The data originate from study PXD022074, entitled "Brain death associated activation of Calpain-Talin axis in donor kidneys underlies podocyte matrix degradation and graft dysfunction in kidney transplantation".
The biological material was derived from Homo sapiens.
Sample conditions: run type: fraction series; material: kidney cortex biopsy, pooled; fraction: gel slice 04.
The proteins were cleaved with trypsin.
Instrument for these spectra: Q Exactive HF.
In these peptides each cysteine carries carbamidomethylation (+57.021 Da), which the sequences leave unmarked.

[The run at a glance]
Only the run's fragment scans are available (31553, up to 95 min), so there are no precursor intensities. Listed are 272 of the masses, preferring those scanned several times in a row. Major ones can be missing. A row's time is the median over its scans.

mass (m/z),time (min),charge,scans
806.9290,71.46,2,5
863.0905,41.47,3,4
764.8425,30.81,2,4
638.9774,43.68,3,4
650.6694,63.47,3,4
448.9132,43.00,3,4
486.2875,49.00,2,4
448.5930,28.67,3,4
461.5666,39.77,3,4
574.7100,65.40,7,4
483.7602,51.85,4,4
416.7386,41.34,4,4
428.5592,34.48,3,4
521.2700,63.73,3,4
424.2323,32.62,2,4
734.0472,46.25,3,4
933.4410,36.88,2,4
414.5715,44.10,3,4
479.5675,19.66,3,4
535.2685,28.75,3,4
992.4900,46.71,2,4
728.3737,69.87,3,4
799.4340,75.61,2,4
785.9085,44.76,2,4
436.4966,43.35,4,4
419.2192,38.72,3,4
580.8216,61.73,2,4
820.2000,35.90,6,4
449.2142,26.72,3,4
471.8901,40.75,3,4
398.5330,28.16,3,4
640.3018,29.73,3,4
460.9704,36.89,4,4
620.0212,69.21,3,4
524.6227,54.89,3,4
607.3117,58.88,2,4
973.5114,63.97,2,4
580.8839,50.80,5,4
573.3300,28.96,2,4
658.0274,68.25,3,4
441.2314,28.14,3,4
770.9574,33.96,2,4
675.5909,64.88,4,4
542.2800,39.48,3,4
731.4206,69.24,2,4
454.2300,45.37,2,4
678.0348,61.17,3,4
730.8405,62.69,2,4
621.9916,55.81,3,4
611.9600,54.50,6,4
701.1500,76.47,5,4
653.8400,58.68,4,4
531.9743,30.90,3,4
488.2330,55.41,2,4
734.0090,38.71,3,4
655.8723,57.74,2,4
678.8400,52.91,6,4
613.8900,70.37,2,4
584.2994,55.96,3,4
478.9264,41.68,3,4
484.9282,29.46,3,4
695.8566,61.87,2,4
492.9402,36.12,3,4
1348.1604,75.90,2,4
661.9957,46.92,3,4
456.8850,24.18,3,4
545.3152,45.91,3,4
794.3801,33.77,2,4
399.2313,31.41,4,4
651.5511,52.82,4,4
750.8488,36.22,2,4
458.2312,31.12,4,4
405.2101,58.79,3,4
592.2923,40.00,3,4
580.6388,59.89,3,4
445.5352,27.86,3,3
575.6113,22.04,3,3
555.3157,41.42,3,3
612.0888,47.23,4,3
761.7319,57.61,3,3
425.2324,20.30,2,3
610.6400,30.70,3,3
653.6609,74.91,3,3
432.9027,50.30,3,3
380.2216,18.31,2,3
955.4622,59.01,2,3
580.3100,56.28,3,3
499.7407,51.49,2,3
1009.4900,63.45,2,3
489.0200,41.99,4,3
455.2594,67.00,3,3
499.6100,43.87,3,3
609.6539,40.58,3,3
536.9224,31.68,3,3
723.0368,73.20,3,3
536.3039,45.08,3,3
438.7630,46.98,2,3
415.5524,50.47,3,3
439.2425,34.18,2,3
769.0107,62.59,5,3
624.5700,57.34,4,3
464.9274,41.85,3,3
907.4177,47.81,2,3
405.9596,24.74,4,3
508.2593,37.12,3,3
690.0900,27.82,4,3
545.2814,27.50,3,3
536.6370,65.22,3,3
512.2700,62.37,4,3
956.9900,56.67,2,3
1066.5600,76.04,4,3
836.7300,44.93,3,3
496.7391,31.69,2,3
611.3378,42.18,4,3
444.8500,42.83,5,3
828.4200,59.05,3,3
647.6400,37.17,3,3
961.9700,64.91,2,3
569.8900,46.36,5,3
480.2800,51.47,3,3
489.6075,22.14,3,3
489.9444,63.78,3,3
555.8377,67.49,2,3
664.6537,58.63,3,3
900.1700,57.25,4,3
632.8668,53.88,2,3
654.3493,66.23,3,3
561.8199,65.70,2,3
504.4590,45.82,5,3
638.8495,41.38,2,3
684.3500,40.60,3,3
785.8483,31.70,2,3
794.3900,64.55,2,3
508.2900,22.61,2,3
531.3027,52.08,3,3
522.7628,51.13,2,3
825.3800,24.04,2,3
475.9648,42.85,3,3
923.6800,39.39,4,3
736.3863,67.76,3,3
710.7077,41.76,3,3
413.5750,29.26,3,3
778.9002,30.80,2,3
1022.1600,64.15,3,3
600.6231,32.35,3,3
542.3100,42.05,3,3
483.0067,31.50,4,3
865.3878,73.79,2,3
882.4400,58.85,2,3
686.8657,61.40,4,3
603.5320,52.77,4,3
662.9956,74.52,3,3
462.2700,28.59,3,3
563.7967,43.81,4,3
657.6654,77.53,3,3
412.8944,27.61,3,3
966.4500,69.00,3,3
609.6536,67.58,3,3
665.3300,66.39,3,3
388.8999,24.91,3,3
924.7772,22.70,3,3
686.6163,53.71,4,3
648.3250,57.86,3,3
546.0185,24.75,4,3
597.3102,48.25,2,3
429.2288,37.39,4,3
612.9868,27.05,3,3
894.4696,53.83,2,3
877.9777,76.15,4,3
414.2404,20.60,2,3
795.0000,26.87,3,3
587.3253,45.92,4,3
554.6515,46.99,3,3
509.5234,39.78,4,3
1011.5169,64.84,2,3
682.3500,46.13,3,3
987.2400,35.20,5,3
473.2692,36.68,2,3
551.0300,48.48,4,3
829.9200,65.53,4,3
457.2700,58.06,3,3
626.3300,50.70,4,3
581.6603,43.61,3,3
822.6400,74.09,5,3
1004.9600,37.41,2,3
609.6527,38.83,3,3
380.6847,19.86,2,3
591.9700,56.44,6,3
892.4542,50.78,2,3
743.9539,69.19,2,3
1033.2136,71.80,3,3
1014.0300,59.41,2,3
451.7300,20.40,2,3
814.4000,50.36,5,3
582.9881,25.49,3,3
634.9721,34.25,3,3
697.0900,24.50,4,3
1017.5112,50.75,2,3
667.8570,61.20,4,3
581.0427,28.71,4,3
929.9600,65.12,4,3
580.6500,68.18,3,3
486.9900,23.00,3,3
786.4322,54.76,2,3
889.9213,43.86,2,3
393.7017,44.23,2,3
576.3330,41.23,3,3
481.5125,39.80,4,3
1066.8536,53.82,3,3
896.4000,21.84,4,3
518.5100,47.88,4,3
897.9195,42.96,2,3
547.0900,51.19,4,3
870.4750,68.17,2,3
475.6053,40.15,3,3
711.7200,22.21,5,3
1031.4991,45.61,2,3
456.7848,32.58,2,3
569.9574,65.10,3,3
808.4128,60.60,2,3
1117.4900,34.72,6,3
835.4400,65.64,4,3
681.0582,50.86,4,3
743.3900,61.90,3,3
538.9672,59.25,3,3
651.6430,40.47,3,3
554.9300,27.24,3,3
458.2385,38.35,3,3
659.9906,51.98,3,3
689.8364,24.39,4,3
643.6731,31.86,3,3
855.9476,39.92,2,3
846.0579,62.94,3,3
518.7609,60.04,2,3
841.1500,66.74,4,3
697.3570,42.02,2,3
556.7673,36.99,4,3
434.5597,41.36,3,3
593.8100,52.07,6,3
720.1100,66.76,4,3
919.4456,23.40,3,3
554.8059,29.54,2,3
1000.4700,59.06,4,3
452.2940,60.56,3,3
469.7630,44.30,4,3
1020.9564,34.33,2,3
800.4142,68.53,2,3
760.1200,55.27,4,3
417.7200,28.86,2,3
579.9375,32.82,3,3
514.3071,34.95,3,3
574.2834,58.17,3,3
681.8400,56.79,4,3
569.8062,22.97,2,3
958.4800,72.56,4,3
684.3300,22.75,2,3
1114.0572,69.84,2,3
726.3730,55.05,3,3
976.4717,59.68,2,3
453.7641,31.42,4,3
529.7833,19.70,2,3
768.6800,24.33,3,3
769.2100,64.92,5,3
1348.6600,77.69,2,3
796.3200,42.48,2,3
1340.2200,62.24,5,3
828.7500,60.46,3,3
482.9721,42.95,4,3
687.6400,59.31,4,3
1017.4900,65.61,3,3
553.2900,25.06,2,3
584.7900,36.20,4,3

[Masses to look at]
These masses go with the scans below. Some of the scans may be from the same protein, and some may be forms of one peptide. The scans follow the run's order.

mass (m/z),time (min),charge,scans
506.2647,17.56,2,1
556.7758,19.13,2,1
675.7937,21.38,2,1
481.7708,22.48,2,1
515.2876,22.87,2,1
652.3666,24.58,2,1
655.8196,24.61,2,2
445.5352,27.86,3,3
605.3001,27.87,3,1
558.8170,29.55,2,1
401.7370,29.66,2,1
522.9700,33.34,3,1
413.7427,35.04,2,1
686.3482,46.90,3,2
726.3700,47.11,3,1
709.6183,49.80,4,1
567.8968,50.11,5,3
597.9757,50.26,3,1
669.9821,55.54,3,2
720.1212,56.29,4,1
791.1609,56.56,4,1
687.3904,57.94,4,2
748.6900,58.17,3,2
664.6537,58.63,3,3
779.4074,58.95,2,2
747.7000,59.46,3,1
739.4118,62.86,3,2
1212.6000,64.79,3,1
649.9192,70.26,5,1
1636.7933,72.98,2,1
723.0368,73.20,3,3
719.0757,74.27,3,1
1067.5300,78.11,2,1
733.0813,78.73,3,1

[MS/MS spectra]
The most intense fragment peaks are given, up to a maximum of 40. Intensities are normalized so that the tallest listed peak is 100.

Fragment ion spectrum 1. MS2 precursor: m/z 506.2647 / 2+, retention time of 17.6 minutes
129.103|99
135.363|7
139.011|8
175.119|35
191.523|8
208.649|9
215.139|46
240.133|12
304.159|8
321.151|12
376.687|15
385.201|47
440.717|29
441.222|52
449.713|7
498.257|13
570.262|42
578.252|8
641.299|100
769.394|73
Matched peaks: y1 +R (175.12) | y2 +E (304.16) | y3 +H (441.22) | y4 +E (570.26) | y5 +A (641.30) | y5^2 (321.15) | y6 +K (769.39) | y6^2 (385.20) | y6-NH3^2 (376.69) | y7-H2O^2 (440.72) | a2 (215.14)
Putative peptide: LEKAEHER
How sure: 99%
Alternatives: none close

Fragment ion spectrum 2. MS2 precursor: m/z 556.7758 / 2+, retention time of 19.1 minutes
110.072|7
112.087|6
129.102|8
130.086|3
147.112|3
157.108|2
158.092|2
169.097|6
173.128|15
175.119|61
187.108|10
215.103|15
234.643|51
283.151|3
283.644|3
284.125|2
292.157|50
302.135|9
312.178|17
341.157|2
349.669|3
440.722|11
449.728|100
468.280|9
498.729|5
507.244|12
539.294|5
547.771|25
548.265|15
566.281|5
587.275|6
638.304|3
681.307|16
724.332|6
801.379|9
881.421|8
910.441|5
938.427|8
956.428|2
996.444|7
Matched peaks: y1 +R (175.12) | y2 +H (312.18) | y3 +R (468.28) | y4^2 +D (292.16) | y5^2 +D (349.67) | y7^2 +SI (449.73) | y8^2 +D (507.24) | b2 +VD (215.10) | b3 +S (302.14) | b7 (801.38) | b8 +H (938.43) | y1-H2O (157.11) | y1-NH3 (158.09) | y4-NH3 (566.28) | y4-H2O^2 (283.15) | y4-NH3^2 (283.64) | y5-NH3 (681.31) | y5-NH3^2 (341.16) | y7-NH3 (881.42) | y7-H2O^2 (440.72) | y8-NH3 (996.44) | y8-NH3^2 (498.73) | b3-H2O (284.13) | a2 (187.11) | a8 (910.44) | precursor-H2O^2 (547.77) | precursor-NH3^2 (548.27) | imm(H) (110.07) | imm(R-NH3) (112.09)
Putative peptide: VDSIDDRHR
How sure: 99%
Alternatives: none close

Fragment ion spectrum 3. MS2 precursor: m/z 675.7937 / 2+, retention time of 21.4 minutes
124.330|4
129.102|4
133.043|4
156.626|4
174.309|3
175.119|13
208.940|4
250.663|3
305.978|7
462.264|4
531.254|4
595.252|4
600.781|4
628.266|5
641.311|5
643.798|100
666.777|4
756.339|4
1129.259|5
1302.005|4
Matched peaks: y1 +R (175.12) | y5 (595.25) | b5 (641.31) | b6 +D (756.34) | y5-CH4SO (531.25) | precursor-CH4SO^2 (643.80)
Putative peptide: HRAFEDEM[+15.9949]SGR
How sure: 90%
Alternatives: none close

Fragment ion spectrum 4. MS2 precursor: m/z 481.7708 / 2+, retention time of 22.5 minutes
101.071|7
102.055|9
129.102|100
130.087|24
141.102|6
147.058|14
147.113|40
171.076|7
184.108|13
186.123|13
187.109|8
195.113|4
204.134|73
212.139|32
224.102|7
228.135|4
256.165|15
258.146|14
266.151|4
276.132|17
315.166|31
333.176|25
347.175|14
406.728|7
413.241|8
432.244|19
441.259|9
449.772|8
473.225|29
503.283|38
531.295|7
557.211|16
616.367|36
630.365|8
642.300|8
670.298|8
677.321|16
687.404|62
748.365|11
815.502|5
Matched peaks: y1 +K (147.11) | y2 +G (204.13) | y3 +E (333.18) | y4 +V (432.24) | y5 +A (503.28) | y6 +L (616.37) | y7 +A (687.40) | y8 +K (815.50) | b3 +M[+15.9949]KA (347.18) | b5 +LA (531.30) | b5^2 (266.15) | b6 +V (630.37) | y1-H2O (129.10) | y1-NH3 (130.09) | y2-H2O (186.12) | y2-NH3 (187.11) | y3-H2O (315.17) | b2-CH4SO (212.14) | precursor-CH4SO^2 (449.77) | int ALA (256.17) | int LAVE (413.24) | imm(E) (102.06)
Putative peptide: M[+15.9949]KALAVEGK
How sure: 99%
Alternatives: none close

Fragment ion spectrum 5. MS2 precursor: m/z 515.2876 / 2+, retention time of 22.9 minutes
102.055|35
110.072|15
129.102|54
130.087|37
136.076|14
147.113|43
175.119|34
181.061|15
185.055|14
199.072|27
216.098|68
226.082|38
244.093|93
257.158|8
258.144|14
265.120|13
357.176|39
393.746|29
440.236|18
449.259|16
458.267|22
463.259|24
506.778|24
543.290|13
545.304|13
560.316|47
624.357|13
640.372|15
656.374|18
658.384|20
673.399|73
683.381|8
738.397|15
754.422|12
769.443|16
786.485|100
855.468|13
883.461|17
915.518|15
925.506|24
Matched peaks: y1 +K (147.11) | y4 +RQE (560.32) | y5 +I (673.40) | y6 +L (786.49) | y6^2 (393.75) | y7 +E (915.52) | y7^2 (458.27) | b2 +NE (244.09) | b3 +L (357.18) | b6 +IRQ (754.42) | b7 +E (883.46) | y1-H2O (129.10) | y1-NH3 (130.09) | y2-H2O (258.14) | y4-NH3 (543.29) | y5-NH3 (656.37) | y7-H2O^2 (449.26) | b2-H2O (226.08) | a2 (216.10) | a7 (855.47) | precursor-NH3^2 (506.78) | imm(E) (102.06)
Putative peptide: NELIRQEK
How sure: 99%
Alternatives: none close

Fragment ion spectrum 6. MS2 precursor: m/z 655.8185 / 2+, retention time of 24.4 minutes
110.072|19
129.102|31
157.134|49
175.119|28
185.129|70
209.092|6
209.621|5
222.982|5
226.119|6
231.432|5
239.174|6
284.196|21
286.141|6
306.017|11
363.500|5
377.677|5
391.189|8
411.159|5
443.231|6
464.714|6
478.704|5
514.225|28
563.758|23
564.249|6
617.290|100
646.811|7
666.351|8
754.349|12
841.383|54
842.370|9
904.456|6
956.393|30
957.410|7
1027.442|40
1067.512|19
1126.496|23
Matched peaks: y1 +R (175.12) | y3 +SE (391.19) | y5 +PE (617.29) | y6 +H (754.35) | y6^2 (377.68) | y7 +S (841.38) | y8 +D (956.39) | y8^2 (478.70) | y9 +A (1027.44) | y9^2 (514.23) | y10 +V (1126.50) | y10^2 (563.76) | b2 +AL (185.13) | b3 +V (284.20) | a2 (157.13) | precursor-H2O^2 (646.81) | int VAD (286.14) | int ADSH (411.16) | imm(H) (110.07)
Putative peptide: ALVADSHPESER
How sure: 99%
Alternatives: none close

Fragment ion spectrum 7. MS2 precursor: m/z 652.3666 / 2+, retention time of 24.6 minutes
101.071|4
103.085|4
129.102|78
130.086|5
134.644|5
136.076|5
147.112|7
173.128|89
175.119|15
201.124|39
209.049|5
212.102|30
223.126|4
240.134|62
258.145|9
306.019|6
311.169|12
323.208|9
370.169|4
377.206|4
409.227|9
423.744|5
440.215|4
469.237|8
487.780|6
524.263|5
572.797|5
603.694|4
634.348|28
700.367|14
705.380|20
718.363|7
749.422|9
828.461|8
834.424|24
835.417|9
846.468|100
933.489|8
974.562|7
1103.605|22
Matched peaks: y1 +K (147.11) | y3 +TE (377.21) | y4 +F (524.26) | y6 +PK (749.42) | y7 +P (846.47) | y7^2 (423.74) | y8 +K (974.56) | y8^2 (487.78) | y9 +E (1103.61) | b2 +TV (201.12) | y1-H2O (129.10) | y1-NH3 (130.09) | y2-H2O (258.15) | y7-H2O (828.46) | b6-H2O (634.35) | a2 (173.13) | int KPP (323.21) | int PPKFTE (700.37)
Putative peptide: TVEKPPKFTEK
How sure: 99%
Alternatives: none close

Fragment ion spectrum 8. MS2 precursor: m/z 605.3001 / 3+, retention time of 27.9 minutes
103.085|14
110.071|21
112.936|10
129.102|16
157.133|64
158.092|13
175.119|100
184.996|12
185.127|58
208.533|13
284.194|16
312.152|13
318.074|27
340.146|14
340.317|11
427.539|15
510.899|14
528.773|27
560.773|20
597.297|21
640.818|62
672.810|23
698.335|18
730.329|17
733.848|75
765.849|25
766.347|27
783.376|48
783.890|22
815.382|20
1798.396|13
Relative to scan 6, this peptide measures about 503.26 Da heavier. Recurring here: that scan's b2, b3 and y1. Shifted by that mass, divided by the ion's charge: scan 6's y8^2 to 730.33 (y12^2 here), y9^2 to 765.85 (y13^2 here), y10^2 to 815.38 (y14^2 here).
Matched peaks: y1 +R (175.12) | y9^2 (560.77) | y11^2 +SH (672.81) | y12^2 +D (730.33) | y13^2 +A (765.85) | y13^3 (510.90) | y14^2 +V (815.38) | b2 +AL (185.13) | b3 +V (284.19) | y1-NH3 (158.09) | y9-CH4SO^2 (528.77) | y11-CH4SO^2 (640.82) | y12-CH4SO^2 (698.34) | y13-CH4SO^2 (733.85) | a2 (157.13) | imm(H) (110.07) | y13^2 13C (766.35)
Putative peptide: ALVADSHPESERISM[+15.9949]R
How sure: 90%
Alternatives: none close

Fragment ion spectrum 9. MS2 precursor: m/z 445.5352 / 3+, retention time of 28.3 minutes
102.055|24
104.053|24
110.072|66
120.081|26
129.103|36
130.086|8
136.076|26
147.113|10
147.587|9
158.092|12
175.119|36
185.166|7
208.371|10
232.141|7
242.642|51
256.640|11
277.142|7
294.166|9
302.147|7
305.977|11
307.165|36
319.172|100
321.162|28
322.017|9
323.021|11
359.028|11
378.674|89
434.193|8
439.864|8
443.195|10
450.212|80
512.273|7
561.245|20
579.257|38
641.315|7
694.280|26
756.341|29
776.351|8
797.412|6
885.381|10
Relative to scan 3, this peptide measures about 15.99 Da lighter. Shared peaks include that scan's b5, b6 and y1. Moved by the same mass: scan 3's y5 to 579.26.
Matched peaks: y1 +R (175.12) | y2 +G (232.14) | y3 +S (319.17) | y4 +M (450.21) | y5 +E (579.26) | y6 +D (694.28) | b2 +HR (294.17) | b2^2 (147.59) | b4 +AF (512.27) | b4^2 (256.64) | b5 +E (641.32) | b5^2 (321.16) | b6 +D (756.34) | b6^2 (378.67) | b7 +E (885.38) | b7^2 (443.20) | y1-NH3 (158.09) | y3-NH3 (302.15) | y5-H2O (561.25) | b2-NH3 (277.14) | b7-H2O^2 (434.19) | precursor-NH3^3 (439.86) | imm(E) (102.06) | imm(M) (104.05) | imm(H) (110.07) | imm(F) (120.08)
Putative peptide: HRAFEDEMSGR
How sure: 99%
Alternatives: none close

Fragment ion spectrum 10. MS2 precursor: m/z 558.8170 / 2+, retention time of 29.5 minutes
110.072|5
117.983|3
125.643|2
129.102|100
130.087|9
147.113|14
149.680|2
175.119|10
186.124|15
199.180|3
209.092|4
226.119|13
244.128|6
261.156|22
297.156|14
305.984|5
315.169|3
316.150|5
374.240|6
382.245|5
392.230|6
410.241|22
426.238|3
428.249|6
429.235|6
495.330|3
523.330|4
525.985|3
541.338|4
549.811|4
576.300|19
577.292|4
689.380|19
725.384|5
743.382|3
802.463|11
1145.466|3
Matched peaks: y1 +K (147.11) | y2 +N (261.16) | y3 +I (374.24) | y5 +SD (576.30) | y6 +I (689.38) | y7 +L (802.46) | b3 +EGK (315.17) | b4 +L (428.25) | b5 +I (541.34) | b7 +SD (743.38) | y1-H2O (129.10) | y1-NH3 (130.09) | y2-NH3 (244.13) | b3-H2O (297.16) | b4-H2O (410.24) | b5-H2O (523.33) | b7-H2O (725.38) | precursor-H2O^2 (549.81) | int GK (186.12) | int ISD (316.15) | int LISD (429.24)
Putative peptide: EGKLISDINK
How sure: 99%
Alternatives: none close

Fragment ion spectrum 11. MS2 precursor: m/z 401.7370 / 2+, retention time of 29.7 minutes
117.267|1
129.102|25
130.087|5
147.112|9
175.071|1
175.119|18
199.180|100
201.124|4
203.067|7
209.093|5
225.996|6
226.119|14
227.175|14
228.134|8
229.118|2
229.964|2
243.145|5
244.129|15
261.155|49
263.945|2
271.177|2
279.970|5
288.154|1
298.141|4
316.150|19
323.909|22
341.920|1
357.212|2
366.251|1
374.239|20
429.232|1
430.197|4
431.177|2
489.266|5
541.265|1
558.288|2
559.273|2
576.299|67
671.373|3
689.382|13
Against scan 10, this peptide measures about 314.16 Da lighter. Recurring here: that scan's y1, y2, y3, y5 and y6. Moved by the same mass: scan 10's b5 to 227.18 (b2 here), b7 to 429.23 (b4 here).
Matched peaks: y1 +K (147.11) | y2 +N (261.16) | y3 +I (374.24) | y4 +D (489.27) | y5 +S (576.30) | y6 +I (689.38) | b2 +LI (227.18) | b4 +SD (429.23) | y1-H2O (129.10) | y1-NH3 (130.09) | y2-H2O (243.15) | y2-NH3 (244.13) | y3-NH3 (357.21) | y5-H2O (558.29) | y5-NH3 (559.27) | y6-H2O (671.37) | a2 (199.18) | int SD-CO (175.07) | int IS (201.12) | int SD (203.07) | int IN (228.13) | int DI (229.12) | int ISD-H2O (298.14) | int ISD (316.15)
Putative peptide: LISDINK
How sure: 99%
Alternatives: none close

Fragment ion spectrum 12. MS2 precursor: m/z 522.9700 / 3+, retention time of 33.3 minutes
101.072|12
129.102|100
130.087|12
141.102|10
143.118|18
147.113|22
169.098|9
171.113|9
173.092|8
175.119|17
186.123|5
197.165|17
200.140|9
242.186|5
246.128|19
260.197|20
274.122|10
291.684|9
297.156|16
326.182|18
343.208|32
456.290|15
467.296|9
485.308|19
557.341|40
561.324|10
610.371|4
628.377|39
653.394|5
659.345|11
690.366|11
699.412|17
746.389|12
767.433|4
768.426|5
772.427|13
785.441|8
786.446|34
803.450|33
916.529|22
Matched peaks: y1 +R (175.12) | y3 +PA (343.21) | y4 +L (456.29) | y5 +T (557.34) | y6 +A (628.38) | y7 +A (699.41) | y8 +S (786.45) | b2 +AK (200.14) | b5 +TAL (485.31) | b6^2 +P (291.68) | b7 +A (653.39) | y3-NH3 (326.18) | y6-H2O (610.37) | b5-H2O (467.30) | int PAQ (297.16) | imm(Q) (101.07)
Putative peptide: AKTALPAQSAATLPAR
How sure: 99%
Alternatives: none close
Likely interfering peptide: KLLEATELK, 2+, precursor 522.82. Ions: y1 (147.11) | b2 (242.19) | y2 (260.20) | y5 (561.32) | y6 (690.37) | b7 (785.44) | y7 (803.45) | y8 (916.53)

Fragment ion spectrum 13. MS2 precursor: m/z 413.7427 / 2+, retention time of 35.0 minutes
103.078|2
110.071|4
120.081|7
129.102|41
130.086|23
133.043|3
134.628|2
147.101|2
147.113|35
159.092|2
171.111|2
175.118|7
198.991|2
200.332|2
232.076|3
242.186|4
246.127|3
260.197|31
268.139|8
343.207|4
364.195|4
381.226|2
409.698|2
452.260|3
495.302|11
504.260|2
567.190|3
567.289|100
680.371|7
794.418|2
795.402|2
Matched peaks: y1 +K (147.11) | y2 +L (260.20) | b2 +[-17.0265]-QR (268.14) | b3 +L (381.23) | b4 +A (452.26) | b5 +D (567.29) | b6 +L (680.37) | y1-H2O (129.10) | y1-NH3 (130.09) | y2-H2O (242.19) | b3-NH3 (364.20)
Putative peptide: [-17.0265]-QRLADLK
How sure: 99%
Alternatives: none close

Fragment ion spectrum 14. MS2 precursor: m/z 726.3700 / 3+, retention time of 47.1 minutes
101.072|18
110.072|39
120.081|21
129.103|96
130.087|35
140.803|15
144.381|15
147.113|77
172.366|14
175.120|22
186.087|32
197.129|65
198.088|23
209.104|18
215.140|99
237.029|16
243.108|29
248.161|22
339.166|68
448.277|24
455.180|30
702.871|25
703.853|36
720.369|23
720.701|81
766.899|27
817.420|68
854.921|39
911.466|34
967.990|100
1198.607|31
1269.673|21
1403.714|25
Matched peaks: y1 +K (147.11) | y2 +T (248.16) | y9 (1198.61) | y10 +A (1269.67) | y11^2 +H (703.85) | y14^2 +SQS (854.92) | y15^2 +L (911.47) | y16^2 +L (967.99) | b2 +QN (243.11) | y1-H2O (129.10) | y1-NH3 (130.09) | b3-NH3 (339.17) | a1 (101.07) | precursor-H2O^3 (720.37) | precursor-NH3^3 (720.70) | int HA (209.10) | imm(H) (110.07) | imm(F) (120.08)
Putative peptide: QNLLSQSHAYQQFLRDTK
How sure: 90%
Alternatives: none close

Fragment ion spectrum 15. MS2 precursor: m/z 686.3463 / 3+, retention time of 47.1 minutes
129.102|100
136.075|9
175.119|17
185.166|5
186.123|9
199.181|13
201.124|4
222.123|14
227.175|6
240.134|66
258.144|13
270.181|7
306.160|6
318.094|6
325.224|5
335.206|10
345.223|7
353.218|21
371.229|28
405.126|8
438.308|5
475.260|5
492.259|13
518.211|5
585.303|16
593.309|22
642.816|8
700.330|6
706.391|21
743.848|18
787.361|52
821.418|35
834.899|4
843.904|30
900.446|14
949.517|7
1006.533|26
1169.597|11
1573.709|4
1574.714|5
Matched peaks: y1 +R (175.12) | y2 +M (306.16) | y4 +SV (492.26) | y5 +T (593.31) | y6 +L (706.39) | y7 +D (821.42) | y8 +K (949.52) | y8^2 (475.26) | y9 +G (1006.53) | y10 +Y (1169.60) | y10^2 (585.30) | y11^2 +D (642.82) | y12^2 +D (700.33) | y13^2 +S (743.85) | y14 +S (1573.71) | y14^2 (787.36) | y15^2 +L (843.90) | y16^2 +I (900.45) | b2 +EK (258.14) | b3 +I (371.23) | y15-H2O^2 (834.90) | b2-H2O (240.13) | b3-H2O (353.22) | int GK (186.12) | int IL-CO (199.18) | int LS (201.12) | int IL (227.18) | int SDD (318.09) | int SSDD (405.13) | imm(Y) (136.08) | y14 13C (1574.71)
Putative peptide: EKILSSDDYGKDLTSVMR
How sure: 99%
Alternatives: none close

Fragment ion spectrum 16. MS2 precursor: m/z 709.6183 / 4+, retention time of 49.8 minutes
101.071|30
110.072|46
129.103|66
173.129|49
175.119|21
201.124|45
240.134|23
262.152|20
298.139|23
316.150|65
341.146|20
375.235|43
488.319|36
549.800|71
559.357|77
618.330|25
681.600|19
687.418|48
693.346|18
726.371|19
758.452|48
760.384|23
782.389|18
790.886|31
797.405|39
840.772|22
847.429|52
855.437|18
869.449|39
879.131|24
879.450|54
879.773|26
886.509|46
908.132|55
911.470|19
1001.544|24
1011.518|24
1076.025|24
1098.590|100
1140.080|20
Matched peaks: y1 +R (175.12) | y2 +S (262.15) | y3 +L (375.24) | y4 +I (488.32) | y5 +A (559.36) | y6 +Q (687.42) | y7 +A (758.45) | y8 +Q (886.51) | y9 +D (1001.54) | y10 +P (1098.59) | y10^2 (549.80) | y11^2 +H (618.33) | y13^2 +SE (726.37) | y14^2 +E (790.89) | y15^2 +L (847.43) | y16^2 +K (911.47) | y18^2 +AE (1011.52) | y19^2 +E (1076.03) | y20^2 +K (1140.08) | y20^3 (760.38) | y22^3 +LQ (840.77) | y24^3 +SD (908.13) | b2 +LS (201.12) | b3 +D (316.15) | b15^2 (869.45) | b18^3 +PDQ (693.35) | b3-H2O (298.14) | b7-NH3 (797.41) | a2 (173.13) | int PDQ (341.15) | imm(Q) (101.07) | imm(H) (110.07)
Putative peptide: LSDLQKEAEKLESEHPDQAQAILSR
How sure: 99%
Alternatives: none close

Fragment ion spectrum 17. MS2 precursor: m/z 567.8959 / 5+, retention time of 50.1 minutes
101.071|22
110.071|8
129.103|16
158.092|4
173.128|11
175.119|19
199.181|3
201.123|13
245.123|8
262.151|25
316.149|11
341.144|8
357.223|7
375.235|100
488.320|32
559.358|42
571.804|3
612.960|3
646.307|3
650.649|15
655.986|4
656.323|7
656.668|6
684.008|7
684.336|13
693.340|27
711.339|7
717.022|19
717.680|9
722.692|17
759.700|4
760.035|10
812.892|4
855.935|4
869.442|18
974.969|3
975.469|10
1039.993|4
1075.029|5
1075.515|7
The same neutral mass as scan 16, at another charge and at about the same time. Recurring here: that scan's b3, b15^2, b18^3, y1, y2, y3, y4 and y5.
Matched peaks: y1 +R (175.12) | y2 +S (262.15) | y3 +L (375.24) | y4 +I (488.32) | y5 +A (559.36) | y19^3 (717.68) | b2 +LS (201.12) | b3 +D (316.15) | b10^2 (571.80) | b15^2 (869.44) | b17^2 +PD (975.47) | b17^3 (650.65) | b18^3 +Q (693.34) | b19^2 +A (1075.03) | b19^3 (717.02) | b20^3 +Q (759.70) | y1-NH3 (158.09) | y2-NH3 (245.12) | y3-H2O (357.22) | a2 (173.13) | int PDQ (341.14) | imm(Q) (101.07) | imm(H) (110.07) | b20^3 13C (760.04)
Putative peptide: LSDLQKEAEKLESEHPDQAQAILSR
How sure: 99%
Alternatives: none close

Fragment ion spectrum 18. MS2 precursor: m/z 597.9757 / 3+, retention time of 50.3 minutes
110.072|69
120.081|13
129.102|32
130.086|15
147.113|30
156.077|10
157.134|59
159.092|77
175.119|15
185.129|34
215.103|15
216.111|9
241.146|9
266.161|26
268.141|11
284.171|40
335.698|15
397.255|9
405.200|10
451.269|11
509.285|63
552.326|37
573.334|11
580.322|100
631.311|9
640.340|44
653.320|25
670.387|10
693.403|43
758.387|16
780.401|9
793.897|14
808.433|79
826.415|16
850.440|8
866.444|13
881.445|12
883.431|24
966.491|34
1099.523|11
Matched peaks: y1 +K (147.11) | y2 +H (284.17) | y3 +L (397.26) | y5 +NE (640.34) | y6 +W (826.42) | y7 +G (883.43) | y9 +DT (1099.52) | b2 +[-17.0265]-QR (268.14) | b4 +LQ (509.29) | b5 +A (580.32) | b6 +L (693.40) | b7 +D (808.43) | b9 +TG (966.49) | y1-H2O (129.10) | y1-NH3 (130.09) | y2-H2O (266.16) | y6-NH3^2 (405.20) | a5 (552.33) | int AL-CO (157.13) | int AL (185.13) | imm(H) (110.07) | imm(W) (159.09)
Putative peptide: [-17.0265]-QRLQALDTGWNELHK
How sure: 99%
Alternatives: none close

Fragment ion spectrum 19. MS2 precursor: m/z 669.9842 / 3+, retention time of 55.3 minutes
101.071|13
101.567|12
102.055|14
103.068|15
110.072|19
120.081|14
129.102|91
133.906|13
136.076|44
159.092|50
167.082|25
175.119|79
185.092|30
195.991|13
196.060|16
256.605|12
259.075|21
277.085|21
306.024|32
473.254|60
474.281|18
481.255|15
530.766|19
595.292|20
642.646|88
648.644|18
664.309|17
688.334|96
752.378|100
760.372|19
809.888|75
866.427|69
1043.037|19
Matched peaks: y1 +R (175.12) | y3 +WL (474.28) | y6^2 +RWE (473.25) | y7^2 +D (530.77) | y8^2 +E (595.29) | y9^2 +W (688.33) | y10^2 +K (752.38) | y11^2 +D (809.89) | y12^2 +I (866.43) | b2 +EM[+15.9949] (277.09) | b2-H2O (259.08) | a1 (102.06) | precursor-NH3^3 (664.31) | imm(W) (159.09)
Putative peptide: EM[+15.9949]IDKWEDRWEWLR
How sure: 99%
Alternatives: none close

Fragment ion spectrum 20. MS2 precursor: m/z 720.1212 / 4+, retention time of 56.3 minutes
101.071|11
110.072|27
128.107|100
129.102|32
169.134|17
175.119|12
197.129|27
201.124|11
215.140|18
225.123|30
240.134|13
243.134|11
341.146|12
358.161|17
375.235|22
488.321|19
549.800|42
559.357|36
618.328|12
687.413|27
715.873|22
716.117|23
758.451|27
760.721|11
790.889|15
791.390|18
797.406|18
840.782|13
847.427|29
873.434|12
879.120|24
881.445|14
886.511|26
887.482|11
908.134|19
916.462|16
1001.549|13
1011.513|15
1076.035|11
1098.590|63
Relative to scan 16, this peptide measures about 42.01 Da heavier. Recurring here: that scan's y10^2, y11^2, y14^2, y15^2, y18^2, y19^2, y22^3 and y24^3. Shifted by that mass: scan 16's b2 to 243.13, b3 to 358.16.
Matched peaks: y1 +R (175.12) | y3 +LS (375.24) | y4 +I (488.32) | y5 +A (559.36) | y6 +Q (687.41) | y7 +A (758.45) | y8 +Q (886.51) | y9 +D (1001.55) | y10 +P (1098.59) | y10^2 (549.80) | y11^2 +H (618.33) | y14^2 +ESE (790.89) | y15^2 +L (847.43) | y18^2 +AEK (1011.51) | y19^2 +E (1076.04) | y22^3 +LQK (840.78) | y23^3 +D (879.12) | y24^3 +S (908.13) | b2 +[+42.0106]-LS (243.13) | b3 +D (358.16) | b2-H2O (225.12) | b15-H2O^2 (881.45) | a1 (128.11) | a2 (215.14) | precursor-NH3^4 (715.87) | int LS (201.12) | int PDQ (341.15) | imm(Q) (101.07) | imm(H) (110.07) | y14^2 13C (791.39)
Putative peptide: [+42.0106]-LSDLQKEAEKLESEHPDQAQAILSR
How sure: 90%
Alternatives: none close

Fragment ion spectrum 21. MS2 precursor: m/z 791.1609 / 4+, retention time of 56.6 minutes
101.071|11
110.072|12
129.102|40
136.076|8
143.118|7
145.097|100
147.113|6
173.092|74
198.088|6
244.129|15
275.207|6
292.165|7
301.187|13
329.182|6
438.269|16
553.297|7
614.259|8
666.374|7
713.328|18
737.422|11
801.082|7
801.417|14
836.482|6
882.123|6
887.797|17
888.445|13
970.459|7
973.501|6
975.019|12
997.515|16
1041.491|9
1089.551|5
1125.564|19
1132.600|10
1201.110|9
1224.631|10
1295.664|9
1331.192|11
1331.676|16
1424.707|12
Matched peaks: y1 +K (147.11) | y2 +K (275.21) | y3 +Y (438.27) | y4 +D (553.30) | y5 +L (666.37) | y6 +A (737.42) | y7 +V (836.48) | y9 +CE (1125.56) | y10 +V (1224.63) | y11 +A (1295.66) | y12 +E (1424.71) | y17^2 (975.02) | y20^2 +SEV (1132.60) | y21^2 +H (1201.11) | y21^3 (801.08) | y23^2 +PY (1331.19) | y23^3 (887.80) | y26^3 +SGI (973.50) | b2 +TA (173.09) | b3 +A (244.13) | y1-H2O (129.10) | a2 (145.10) | int YK (292.17) | int KEA (329.18) | int PYHSE (614.26) | int PYHSEV (713.33) | imm(H) (110.07) | imm(Y) (136.08) | y21^3 13C (801.42)
Putative peptide: TAASGIPYHSEVPVSLKEAVCEVALDYKK
How sure: 99%
Alternatives: none close

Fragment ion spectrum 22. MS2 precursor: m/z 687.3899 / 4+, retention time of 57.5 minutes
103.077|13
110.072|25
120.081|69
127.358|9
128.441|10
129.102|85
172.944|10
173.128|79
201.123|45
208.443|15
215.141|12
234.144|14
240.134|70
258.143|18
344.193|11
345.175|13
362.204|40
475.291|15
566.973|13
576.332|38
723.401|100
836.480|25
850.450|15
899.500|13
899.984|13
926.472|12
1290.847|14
Matched peaks: y2 +SK (234.14) | y3 +Q (362.20) | y4 +I (475.29) | y5 +T (576.33) | y6 +F (723.40) | y7 +L (836.48) | b2 +TV (201.12) | b15^3 (566.97) | b16^2 +V (899.50) | y1-H2O (129.10) | y3-H2O (344.19) | y3-NH3 (345.18) | a2 (173.13) | int TI (215.14) | int EK-H2O (240.13) | int EK (258.14) | imm(F) (120.08)
Putative peptide: TVEKPPKFTEKGNLEVLLFTIQSK
How sure: 90%
Alternatives: none close

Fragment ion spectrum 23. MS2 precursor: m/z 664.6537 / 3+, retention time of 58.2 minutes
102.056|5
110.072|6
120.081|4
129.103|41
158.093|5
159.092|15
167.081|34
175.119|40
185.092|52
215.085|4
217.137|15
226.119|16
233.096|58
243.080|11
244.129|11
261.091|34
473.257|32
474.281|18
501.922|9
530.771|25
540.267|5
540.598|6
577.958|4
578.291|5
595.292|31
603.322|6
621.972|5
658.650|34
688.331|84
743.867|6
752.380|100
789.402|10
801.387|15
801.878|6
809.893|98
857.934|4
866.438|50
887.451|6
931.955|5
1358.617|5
Compared with scan 19, the neutral mass is about 15.99 Da lighter. The peaks in common include scan 19's y3, y6^2, y7^2, y8^2, y9^2, y10^2, y11^2 and y12^2. Moved by the same mass: scan 19's b2 to 261.09.
Matched peaks: y1 +R (175.12) | y3 +WL (474.28) | y4 +E (603.32) | y5 +W (789.40) | y6^2 +R (473.26) | y7^2 +D (530.77) | y8^2 +E (595.29) | y9^2 +W (688.33) | y10^2 +K (752.38) | y11^2 +D (809.89) | y11^3 (540.27) | y12^2 +I (866.44) | y12^3 (577.96) | y13^2 +M (931.96) | b2 +EM (261.09) | y1-NH3 (158.09) | y9-NH3 (1358.62) | y10-NH3^2 (743.87) | y11-NH3^2 (801.39) | b2-H2O (243.08) | a1 (102.06) | a2 (233.10) | precursor-H2O^3 (658.65) | int DK (244.13) | imm(W) (159.09) | y11^3 13C (540.60) | y12^3 13C (578.29)
Putative peptide: EMIDKWEDRWEWLR
How sure: 99%
Alternatives: none close

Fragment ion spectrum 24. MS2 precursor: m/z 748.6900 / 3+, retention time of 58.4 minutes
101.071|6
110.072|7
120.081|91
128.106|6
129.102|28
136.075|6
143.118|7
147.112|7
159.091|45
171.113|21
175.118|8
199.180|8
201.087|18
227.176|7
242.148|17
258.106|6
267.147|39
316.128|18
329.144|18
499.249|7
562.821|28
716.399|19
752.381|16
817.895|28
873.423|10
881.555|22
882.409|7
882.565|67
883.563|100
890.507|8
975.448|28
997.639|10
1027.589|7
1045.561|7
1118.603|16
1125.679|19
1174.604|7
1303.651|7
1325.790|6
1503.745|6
Matched peaks: y1 +K (147.11) | y4^2 +EKE (267.15) | y8 (1045.56) | y9 +E (1174.60) | y10 +E (1303.65) | y12 +AE (1503.75) | y12^2 (752.38) | y13^2 +M (817.90) | y14^2 +E (882.41) | y15^2 +W (975.45) | y1-H2O (129.10) | y14-H2O^2 (873.42) | imm(F) (120.08) | imm(W) (159.09)
Putative peptide: FFWEMAEEEGWIREKEK
How sure: 99%
Alternatives: none close

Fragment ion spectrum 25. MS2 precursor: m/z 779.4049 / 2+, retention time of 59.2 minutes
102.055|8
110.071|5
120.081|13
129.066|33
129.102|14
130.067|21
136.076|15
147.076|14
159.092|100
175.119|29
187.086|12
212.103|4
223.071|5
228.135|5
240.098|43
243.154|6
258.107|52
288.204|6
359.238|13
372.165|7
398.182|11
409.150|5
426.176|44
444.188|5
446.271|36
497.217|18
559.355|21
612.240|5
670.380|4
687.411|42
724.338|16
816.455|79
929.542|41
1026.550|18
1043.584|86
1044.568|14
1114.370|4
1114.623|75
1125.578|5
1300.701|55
Matched peaks: y1 +R (175.12) | y2 +I (288.20) | y3 +A (359.24) | y4 +S (446.27) | y5 +L (559.36) | y6 +Q (687.41) | y7 +E (816.46) | y8 +L (929.54) | y9 +N (1043.58) | y10 +A (1114.62) | y11 +W (1300.70) | b2 +EQ (258.11) | b3 +W (444.19) | y6-NH3 (670.38) | y9-NH3 (1026.55) | b2-H2O (240.10) | b3-H2O (426.18) | b4-H2O (497.22) | b5-NH3 (612.24) | b6-H2O (724.34) | a1 (102.06) | int NL (228.14) | int WAN (372.17) | imm(W) (159.09)
Putative peptide: EQWANLEQLSAIR
How sure: 99%
Alternatives: none close

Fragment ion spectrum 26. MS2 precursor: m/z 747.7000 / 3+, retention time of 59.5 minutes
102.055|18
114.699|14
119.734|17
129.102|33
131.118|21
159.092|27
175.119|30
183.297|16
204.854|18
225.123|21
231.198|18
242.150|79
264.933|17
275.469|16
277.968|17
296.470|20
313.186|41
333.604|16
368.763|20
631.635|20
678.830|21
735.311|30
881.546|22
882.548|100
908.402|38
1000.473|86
Matched peaks: y1 +R (175.12) | y5 (735.31) | y7 +HK (1000.47) | y10^2 +NEL (678.83) | y14^2 (908.40) | b2 +LQ (242.15) | b3 +A (313.19) | b2-NH3 (225.12) | imm(E) (102.06) | imm(W) (159.09)
Putative peptide: LQALDTGWNELHKMWENR
How sure: 90%
Alternatives: none close

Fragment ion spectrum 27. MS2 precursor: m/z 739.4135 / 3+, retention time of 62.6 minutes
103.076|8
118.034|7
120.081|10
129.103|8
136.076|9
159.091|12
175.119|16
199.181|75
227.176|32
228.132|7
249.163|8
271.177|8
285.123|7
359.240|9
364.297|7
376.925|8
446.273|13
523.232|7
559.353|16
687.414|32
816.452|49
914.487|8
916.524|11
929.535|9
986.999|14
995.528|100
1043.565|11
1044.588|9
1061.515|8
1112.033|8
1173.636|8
Against scan 25, the neutral mass is about 658.42 Da heavier. Recurring here: that scan's y1, y3, y4, y5, y6, y7 and y8. Shifted by that mass: that scan's b2 to 916.52 (b7 here).
Matched peaks: y1 +R (175.12) | y3 +AI (359.24) | y4 +S (446.27) | y5 +L (559.35) | y6 +Q (687.41) | y7 +E (816.45) | y8 +L (929.54) | y16^2 (995.53) | b2 +II (227.18) | b7 (916.52) | b9 +WA (1173.64) | y2-NH3 (271.18) | y16-NH3^2 (987.00) | a2 (199.18) | int NL (228.13) | imm(Y) (136.08) | imm(W) (159.09)
Putative peptide: IIYIREQWANLEQLSAIR
How sure: 99%
Alternatives: none close

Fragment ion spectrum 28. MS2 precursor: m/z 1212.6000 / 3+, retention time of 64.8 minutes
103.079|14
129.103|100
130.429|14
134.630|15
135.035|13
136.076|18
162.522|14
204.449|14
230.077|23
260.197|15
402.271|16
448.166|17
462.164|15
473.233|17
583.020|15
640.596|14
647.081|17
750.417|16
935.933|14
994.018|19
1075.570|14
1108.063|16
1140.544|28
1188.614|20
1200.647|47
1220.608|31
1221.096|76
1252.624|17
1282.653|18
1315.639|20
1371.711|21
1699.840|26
Matched peaks: y2 +IK (260.20) | y4 +AA (402.27) | y12 (1200.65) | y24^2 (1315.64) | b4 (473.23) | y1-H2O (129.10) | imm(Y) (136.08)
Putative peptide: DTKQAEAFLNNQEYVLAHTEMPTTLEGAEAAIK via the M+2 peak
How sure: 55%
Alternatives: none close

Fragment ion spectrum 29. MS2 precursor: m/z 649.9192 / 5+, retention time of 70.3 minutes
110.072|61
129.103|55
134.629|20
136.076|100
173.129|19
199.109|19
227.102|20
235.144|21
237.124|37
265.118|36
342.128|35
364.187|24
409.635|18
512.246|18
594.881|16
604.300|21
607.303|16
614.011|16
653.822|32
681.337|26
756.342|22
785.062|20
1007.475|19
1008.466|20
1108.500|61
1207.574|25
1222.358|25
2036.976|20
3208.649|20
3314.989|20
Matched peaks: y5 (681.34) | y7 +YY (1007.48) | y8 +T (1108.50) | y9 +V (1207.57) | y9^2 (604.30) | y10^2 +V (653.82) | y19^3 (785.06) | b2 +PE (227.10) | b3 +D (342.13) | b7 (756.34) | y1-H2O (129.10) | y3-NH3 (364.19) | a2 (199.11) | int TY-CO (237.12) | int TY (265.12) | imm(H) (110.07) | imm(Y) (136.08)
Putative peptide: PEDISVDHPDEKSIITYVVTYYHYFSK
How sure: 90%
Alternatives: none close

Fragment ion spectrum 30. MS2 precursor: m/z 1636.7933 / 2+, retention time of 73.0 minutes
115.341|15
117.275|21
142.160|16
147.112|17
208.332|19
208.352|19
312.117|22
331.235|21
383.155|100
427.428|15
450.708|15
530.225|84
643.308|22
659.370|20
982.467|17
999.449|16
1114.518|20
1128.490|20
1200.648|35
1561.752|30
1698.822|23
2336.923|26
Matched peaks: y1 +K (147.11) | y3 +AI (331.24) | y7 (659.37) | y12 (1200.65) | y15 +TEM (1561.75) | y16 +H (1698.82) | b3 +[-17.0265]-QAE (312.12) | b4 +A (383.16) | b5 +F (530.23) | b6 +L (643.31) | b9 +NNQ (999.45) | b10 +E (1128.49)
Putative peptide: [-17.0265]-QAEAFLNNQEYVLAHTEMPTTLEGAEAAIK
How sure: 90%
Alternatives: none close

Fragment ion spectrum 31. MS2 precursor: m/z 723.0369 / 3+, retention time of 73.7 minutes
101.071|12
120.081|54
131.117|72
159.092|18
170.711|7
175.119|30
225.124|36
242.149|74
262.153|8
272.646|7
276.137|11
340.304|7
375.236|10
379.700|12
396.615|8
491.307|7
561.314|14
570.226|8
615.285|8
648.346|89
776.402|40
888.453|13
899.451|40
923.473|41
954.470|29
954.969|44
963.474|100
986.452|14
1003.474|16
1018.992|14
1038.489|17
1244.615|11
Matched peaks: y1 +R (175.12) | y2 +S (262.15) | y3 +L (375.24) | y4 +W (561.31) | y5 +S (648.35) | y6 +Q (776.40) | y7 +F (923.47) | y8 +D (1038.49) | y14^2 (899.45) | y15^2 +Q (963.47) | b2 +LQ (242.15) | b10 (1244.62) | y4-NH3^2 (272.65) | y6-H2O^2 (379.70) | y15-H2O^2 (954.47) | y15-NH3^2 (954.97) | y16-NH3^2 (1018.99) | b2-NH3 (225.12) | imm(Q) (101.07) | imm(F) (120.08) | imm(W) (159.09)
Putative peptide: LQQFLRDLDDFQSWLSR
How sure: 99%
Alternatives: none close

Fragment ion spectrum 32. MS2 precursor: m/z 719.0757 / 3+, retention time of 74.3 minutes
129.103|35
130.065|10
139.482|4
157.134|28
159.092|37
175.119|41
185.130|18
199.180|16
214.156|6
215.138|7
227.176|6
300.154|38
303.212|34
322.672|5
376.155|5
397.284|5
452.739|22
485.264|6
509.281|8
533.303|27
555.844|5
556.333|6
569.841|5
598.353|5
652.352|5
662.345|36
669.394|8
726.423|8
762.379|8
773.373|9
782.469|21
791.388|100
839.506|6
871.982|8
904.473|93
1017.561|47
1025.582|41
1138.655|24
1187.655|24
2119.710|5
Matched peaks: y1 +R (175.12) | y2 +K (303.21) | y4 +TE (533.30) | y5 +E (662.35) | y6 +E (791.39) | y7 +I (904.47) | y7^2 (452.74) | y8 +L (1017.56) | y8^2 (509.28) | y10 +GL (1187.66) | y14^2 (871.98) | b2 +LA (185.13) | b3 +D (300.15) | b6 +LKQ (669.39) | b7 +L (782.47) | b9 +WG (1025.58) | b10 +L (1138.66) | b10^2 (569.84) | y5-H2O^2 (322.67) | y6-H2O (773.37) | a2 (157.13) | int LL-CO (199.18) | int LL (227.18) | imm(W) (159.09)
Putative peptide: LADLKQLWGLLIEETEKR
How sure: 99%
Alternatives: none close

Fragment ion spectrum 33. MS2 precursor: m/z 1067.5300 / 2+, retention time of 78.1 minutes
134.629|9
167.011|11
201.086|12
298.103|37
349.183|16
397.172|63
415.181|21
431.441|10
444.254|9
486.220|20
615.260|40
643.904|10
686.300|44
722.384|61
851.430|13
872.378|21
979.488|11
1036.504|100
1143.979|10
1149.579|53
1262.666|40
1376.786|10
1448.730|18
Matched peaks: y3 +SSR (349.18) | y6 +PYL (722.38) | y7 +E (851.43) | y8 +Q (979.49) | y9 +G (1036.50) | y10 +L (1149.58) | y11 +L (1262.67) | y12 +W (1448.73) | b4 (415.18) | b5 +A (486.22) | b6 +E (615.26) | b7 +A (686.30) | b8 +W (872.38) | y4-H2O (444.25) | b3-H2O (298.10) | b4-H2O (397.17) | a2 (201.09)
Putative peptide: [+42.0106]-DASVAEAWLLGQEPYLSSR
How sure: 90%
Alternatives: none close

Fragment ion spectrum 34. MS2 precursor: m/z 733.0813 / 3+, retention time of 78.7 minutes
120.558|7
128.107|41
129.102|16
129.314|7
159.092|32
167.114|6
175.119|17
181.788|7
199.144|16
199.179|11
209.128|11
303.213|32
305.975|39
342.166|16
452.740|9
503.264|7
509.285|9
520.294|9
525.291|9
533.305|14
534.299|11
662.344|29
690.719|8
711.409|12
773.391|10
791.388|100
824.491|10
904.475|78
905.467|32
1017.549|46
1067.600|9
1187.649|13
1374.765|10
Compared with scan 32, this peptide measures about 42.02 Da heavier. Recurring here: scan 32's y4, y5, y6, y7, y7^2, y8, y8^2 and y10. Moved by the same mass: that scan's b3 to 342.17, b6 to 711.41, b7 to 824.49, b9 to 1067.60.
Matched peaks: y1 +R (175.12) | y2 +K (303.21) | y4 +TE (533.31) | y5 +E (662.34) | y6 +E (791.39) | y7 +I (904.48) | y7^2 (452.74) | y8 +L (1017.55) | y8^2 (509.29) | y10 +GL (1187.65) | b3 +[+42.0106]-LAD (342.17) | b6 +LKQ (711.41) | b7 +L (824.49) | b9 +WG (1067.60) | b9^2 (534.30) | y6-H2O (773.39) | b2-H2O (209.13) | b9-H2O^2 (525.29) | a1 (128.11) | a2 (199.14) | imm(W) (159.09)
Putative peptide: [+42.0106]-LADLKQLWGLLIEETEKR
How sure: 85%
Alternatives: none close

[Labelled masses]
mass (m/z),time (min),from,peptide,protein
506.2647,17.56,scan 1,LEKAEHER,SPTBN1 (or a close relative)
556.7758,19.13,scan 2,VDSIDDRHR,SPTBN1
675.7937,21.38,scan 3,HRAFEDEM[+15.9949]SGR,SPTBN1
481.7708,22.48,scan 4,M[+15.9949]KALAVEGK,SPTBN1 (or a close relative)
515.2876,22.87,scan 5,NELIRQEK,SPTBN1 (or a close relative)
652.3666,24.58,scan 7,TVEKPPKFTEK,SPTBN1 (or a close relative)
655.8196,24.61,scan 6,ALVADSHPESER,SPTBN1
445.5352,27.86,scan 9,HRAFEDEMSGR,SPTBN1
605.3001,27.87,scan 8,ALVADSHPESERISM[+15.9949]R,SPTBN1
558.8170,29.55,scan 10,EGKLISDINK,SPTBN1
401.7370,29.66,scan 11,LISDINK,SPTBN1 (or a close relative)
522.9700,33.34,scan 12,AKTALPAQSAATLPAR,SPTBN1
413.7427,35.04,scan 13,[-17.0265]-QRLADLK,SPTBN1
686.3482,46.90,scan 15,EKILSSDDYGKDLTSVMR,SPTBN1
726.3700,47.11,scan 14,QNLLSQSHAYQQFLRDTK,SPTBN1
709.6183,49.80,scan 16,LSDLQKEAEKLESEHPDQAQAILSR,SPTBN1
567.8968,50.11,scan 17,LSDLQKEAEKLESEHPDQAQAILSR,SPTBN1
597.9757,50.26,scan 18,[-17.0265]-QRLQALDTGWNELHK,SPTBN1
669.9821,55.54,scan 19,EM[+15.9949]IDKWEDRWEWLR,SPTBN1
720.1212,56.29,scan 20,[+42.0106]-LSDLQKEAEKLESEHPDQAQAILSR,SPTBN1
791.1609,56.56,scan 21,TAASGIPYHSEVPVSLKEAVCEVALDYKK,SPTBN1
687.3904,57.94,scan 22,TVEKPPKFTEKGNLEVLLFTIQSK,SPTBN1 (or a close relative)
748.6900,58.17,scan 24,FFWEMAEEEGWIREKEK,SPTBN1
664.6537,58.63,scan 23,EMIDKWEDRWEWLR,SPTBN1
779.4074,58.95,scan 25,EQWANLEQLSAIR,SPTBN1
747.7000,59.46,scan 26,LQALDTGWNELHKMWENR,SPTBN1
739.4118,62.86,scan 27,IIYIREQWANLEQLSAIR,SPTBN1
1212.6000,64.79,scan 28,DTKQAEAFLNNQEYVLAHTEMPTTLEGAEAAIK via the M+2 peak (uncertain),"SPTBN1, if the peptide is right"
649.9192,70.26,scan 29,PEDISVDHPDEKSIITYVVTYYHYFSK,SPTBN1
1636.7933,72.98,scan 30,[-17.0265]-QAEAFLNNQEYVLAHTEMPTTLEGAEAAIK,SPTBN1
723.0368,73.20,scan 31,LQQFLRDLDDFQSWLSR,SPTBN1
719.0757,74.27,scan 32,LADLKQLWGLLIEETEKR,SPTBN1
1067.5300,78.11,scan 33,[+42.0106]-DASVAEAWLLGQEPYLSSR,SPTBN1
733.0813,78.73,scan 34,[+42.0106]-LADLKQLWGLLIEETEKR,SPTBN1

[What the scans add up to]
- Scans 1, 2, 3, 4, 5, 6, 7, 8, 9, 10, 11, 12, 13, 14, 15, 16, 17, 18, 19, 20, 21, 22, 23, 24, 25, 26, 27, 29, 30, 31, 32, 33 and 34: 28 peptides of Spectrin beta chain, non-erythrocytic 1 (SPTBN1, Q01082). These scans cover residues 253-288, 349-372, 385-394, 399-406, 412-419, 643-675, 680-690, 719-736, 1012-1036, 1064-1080, 1142-1209, 1250-1258, 1565-1584, 1657-1672, 2001-2014, 2025-2043, 2176-2191 and 2242-2270 of its 2364 residues. 6 of the peptides could also come from a close relative. Scan 28 may belong here too.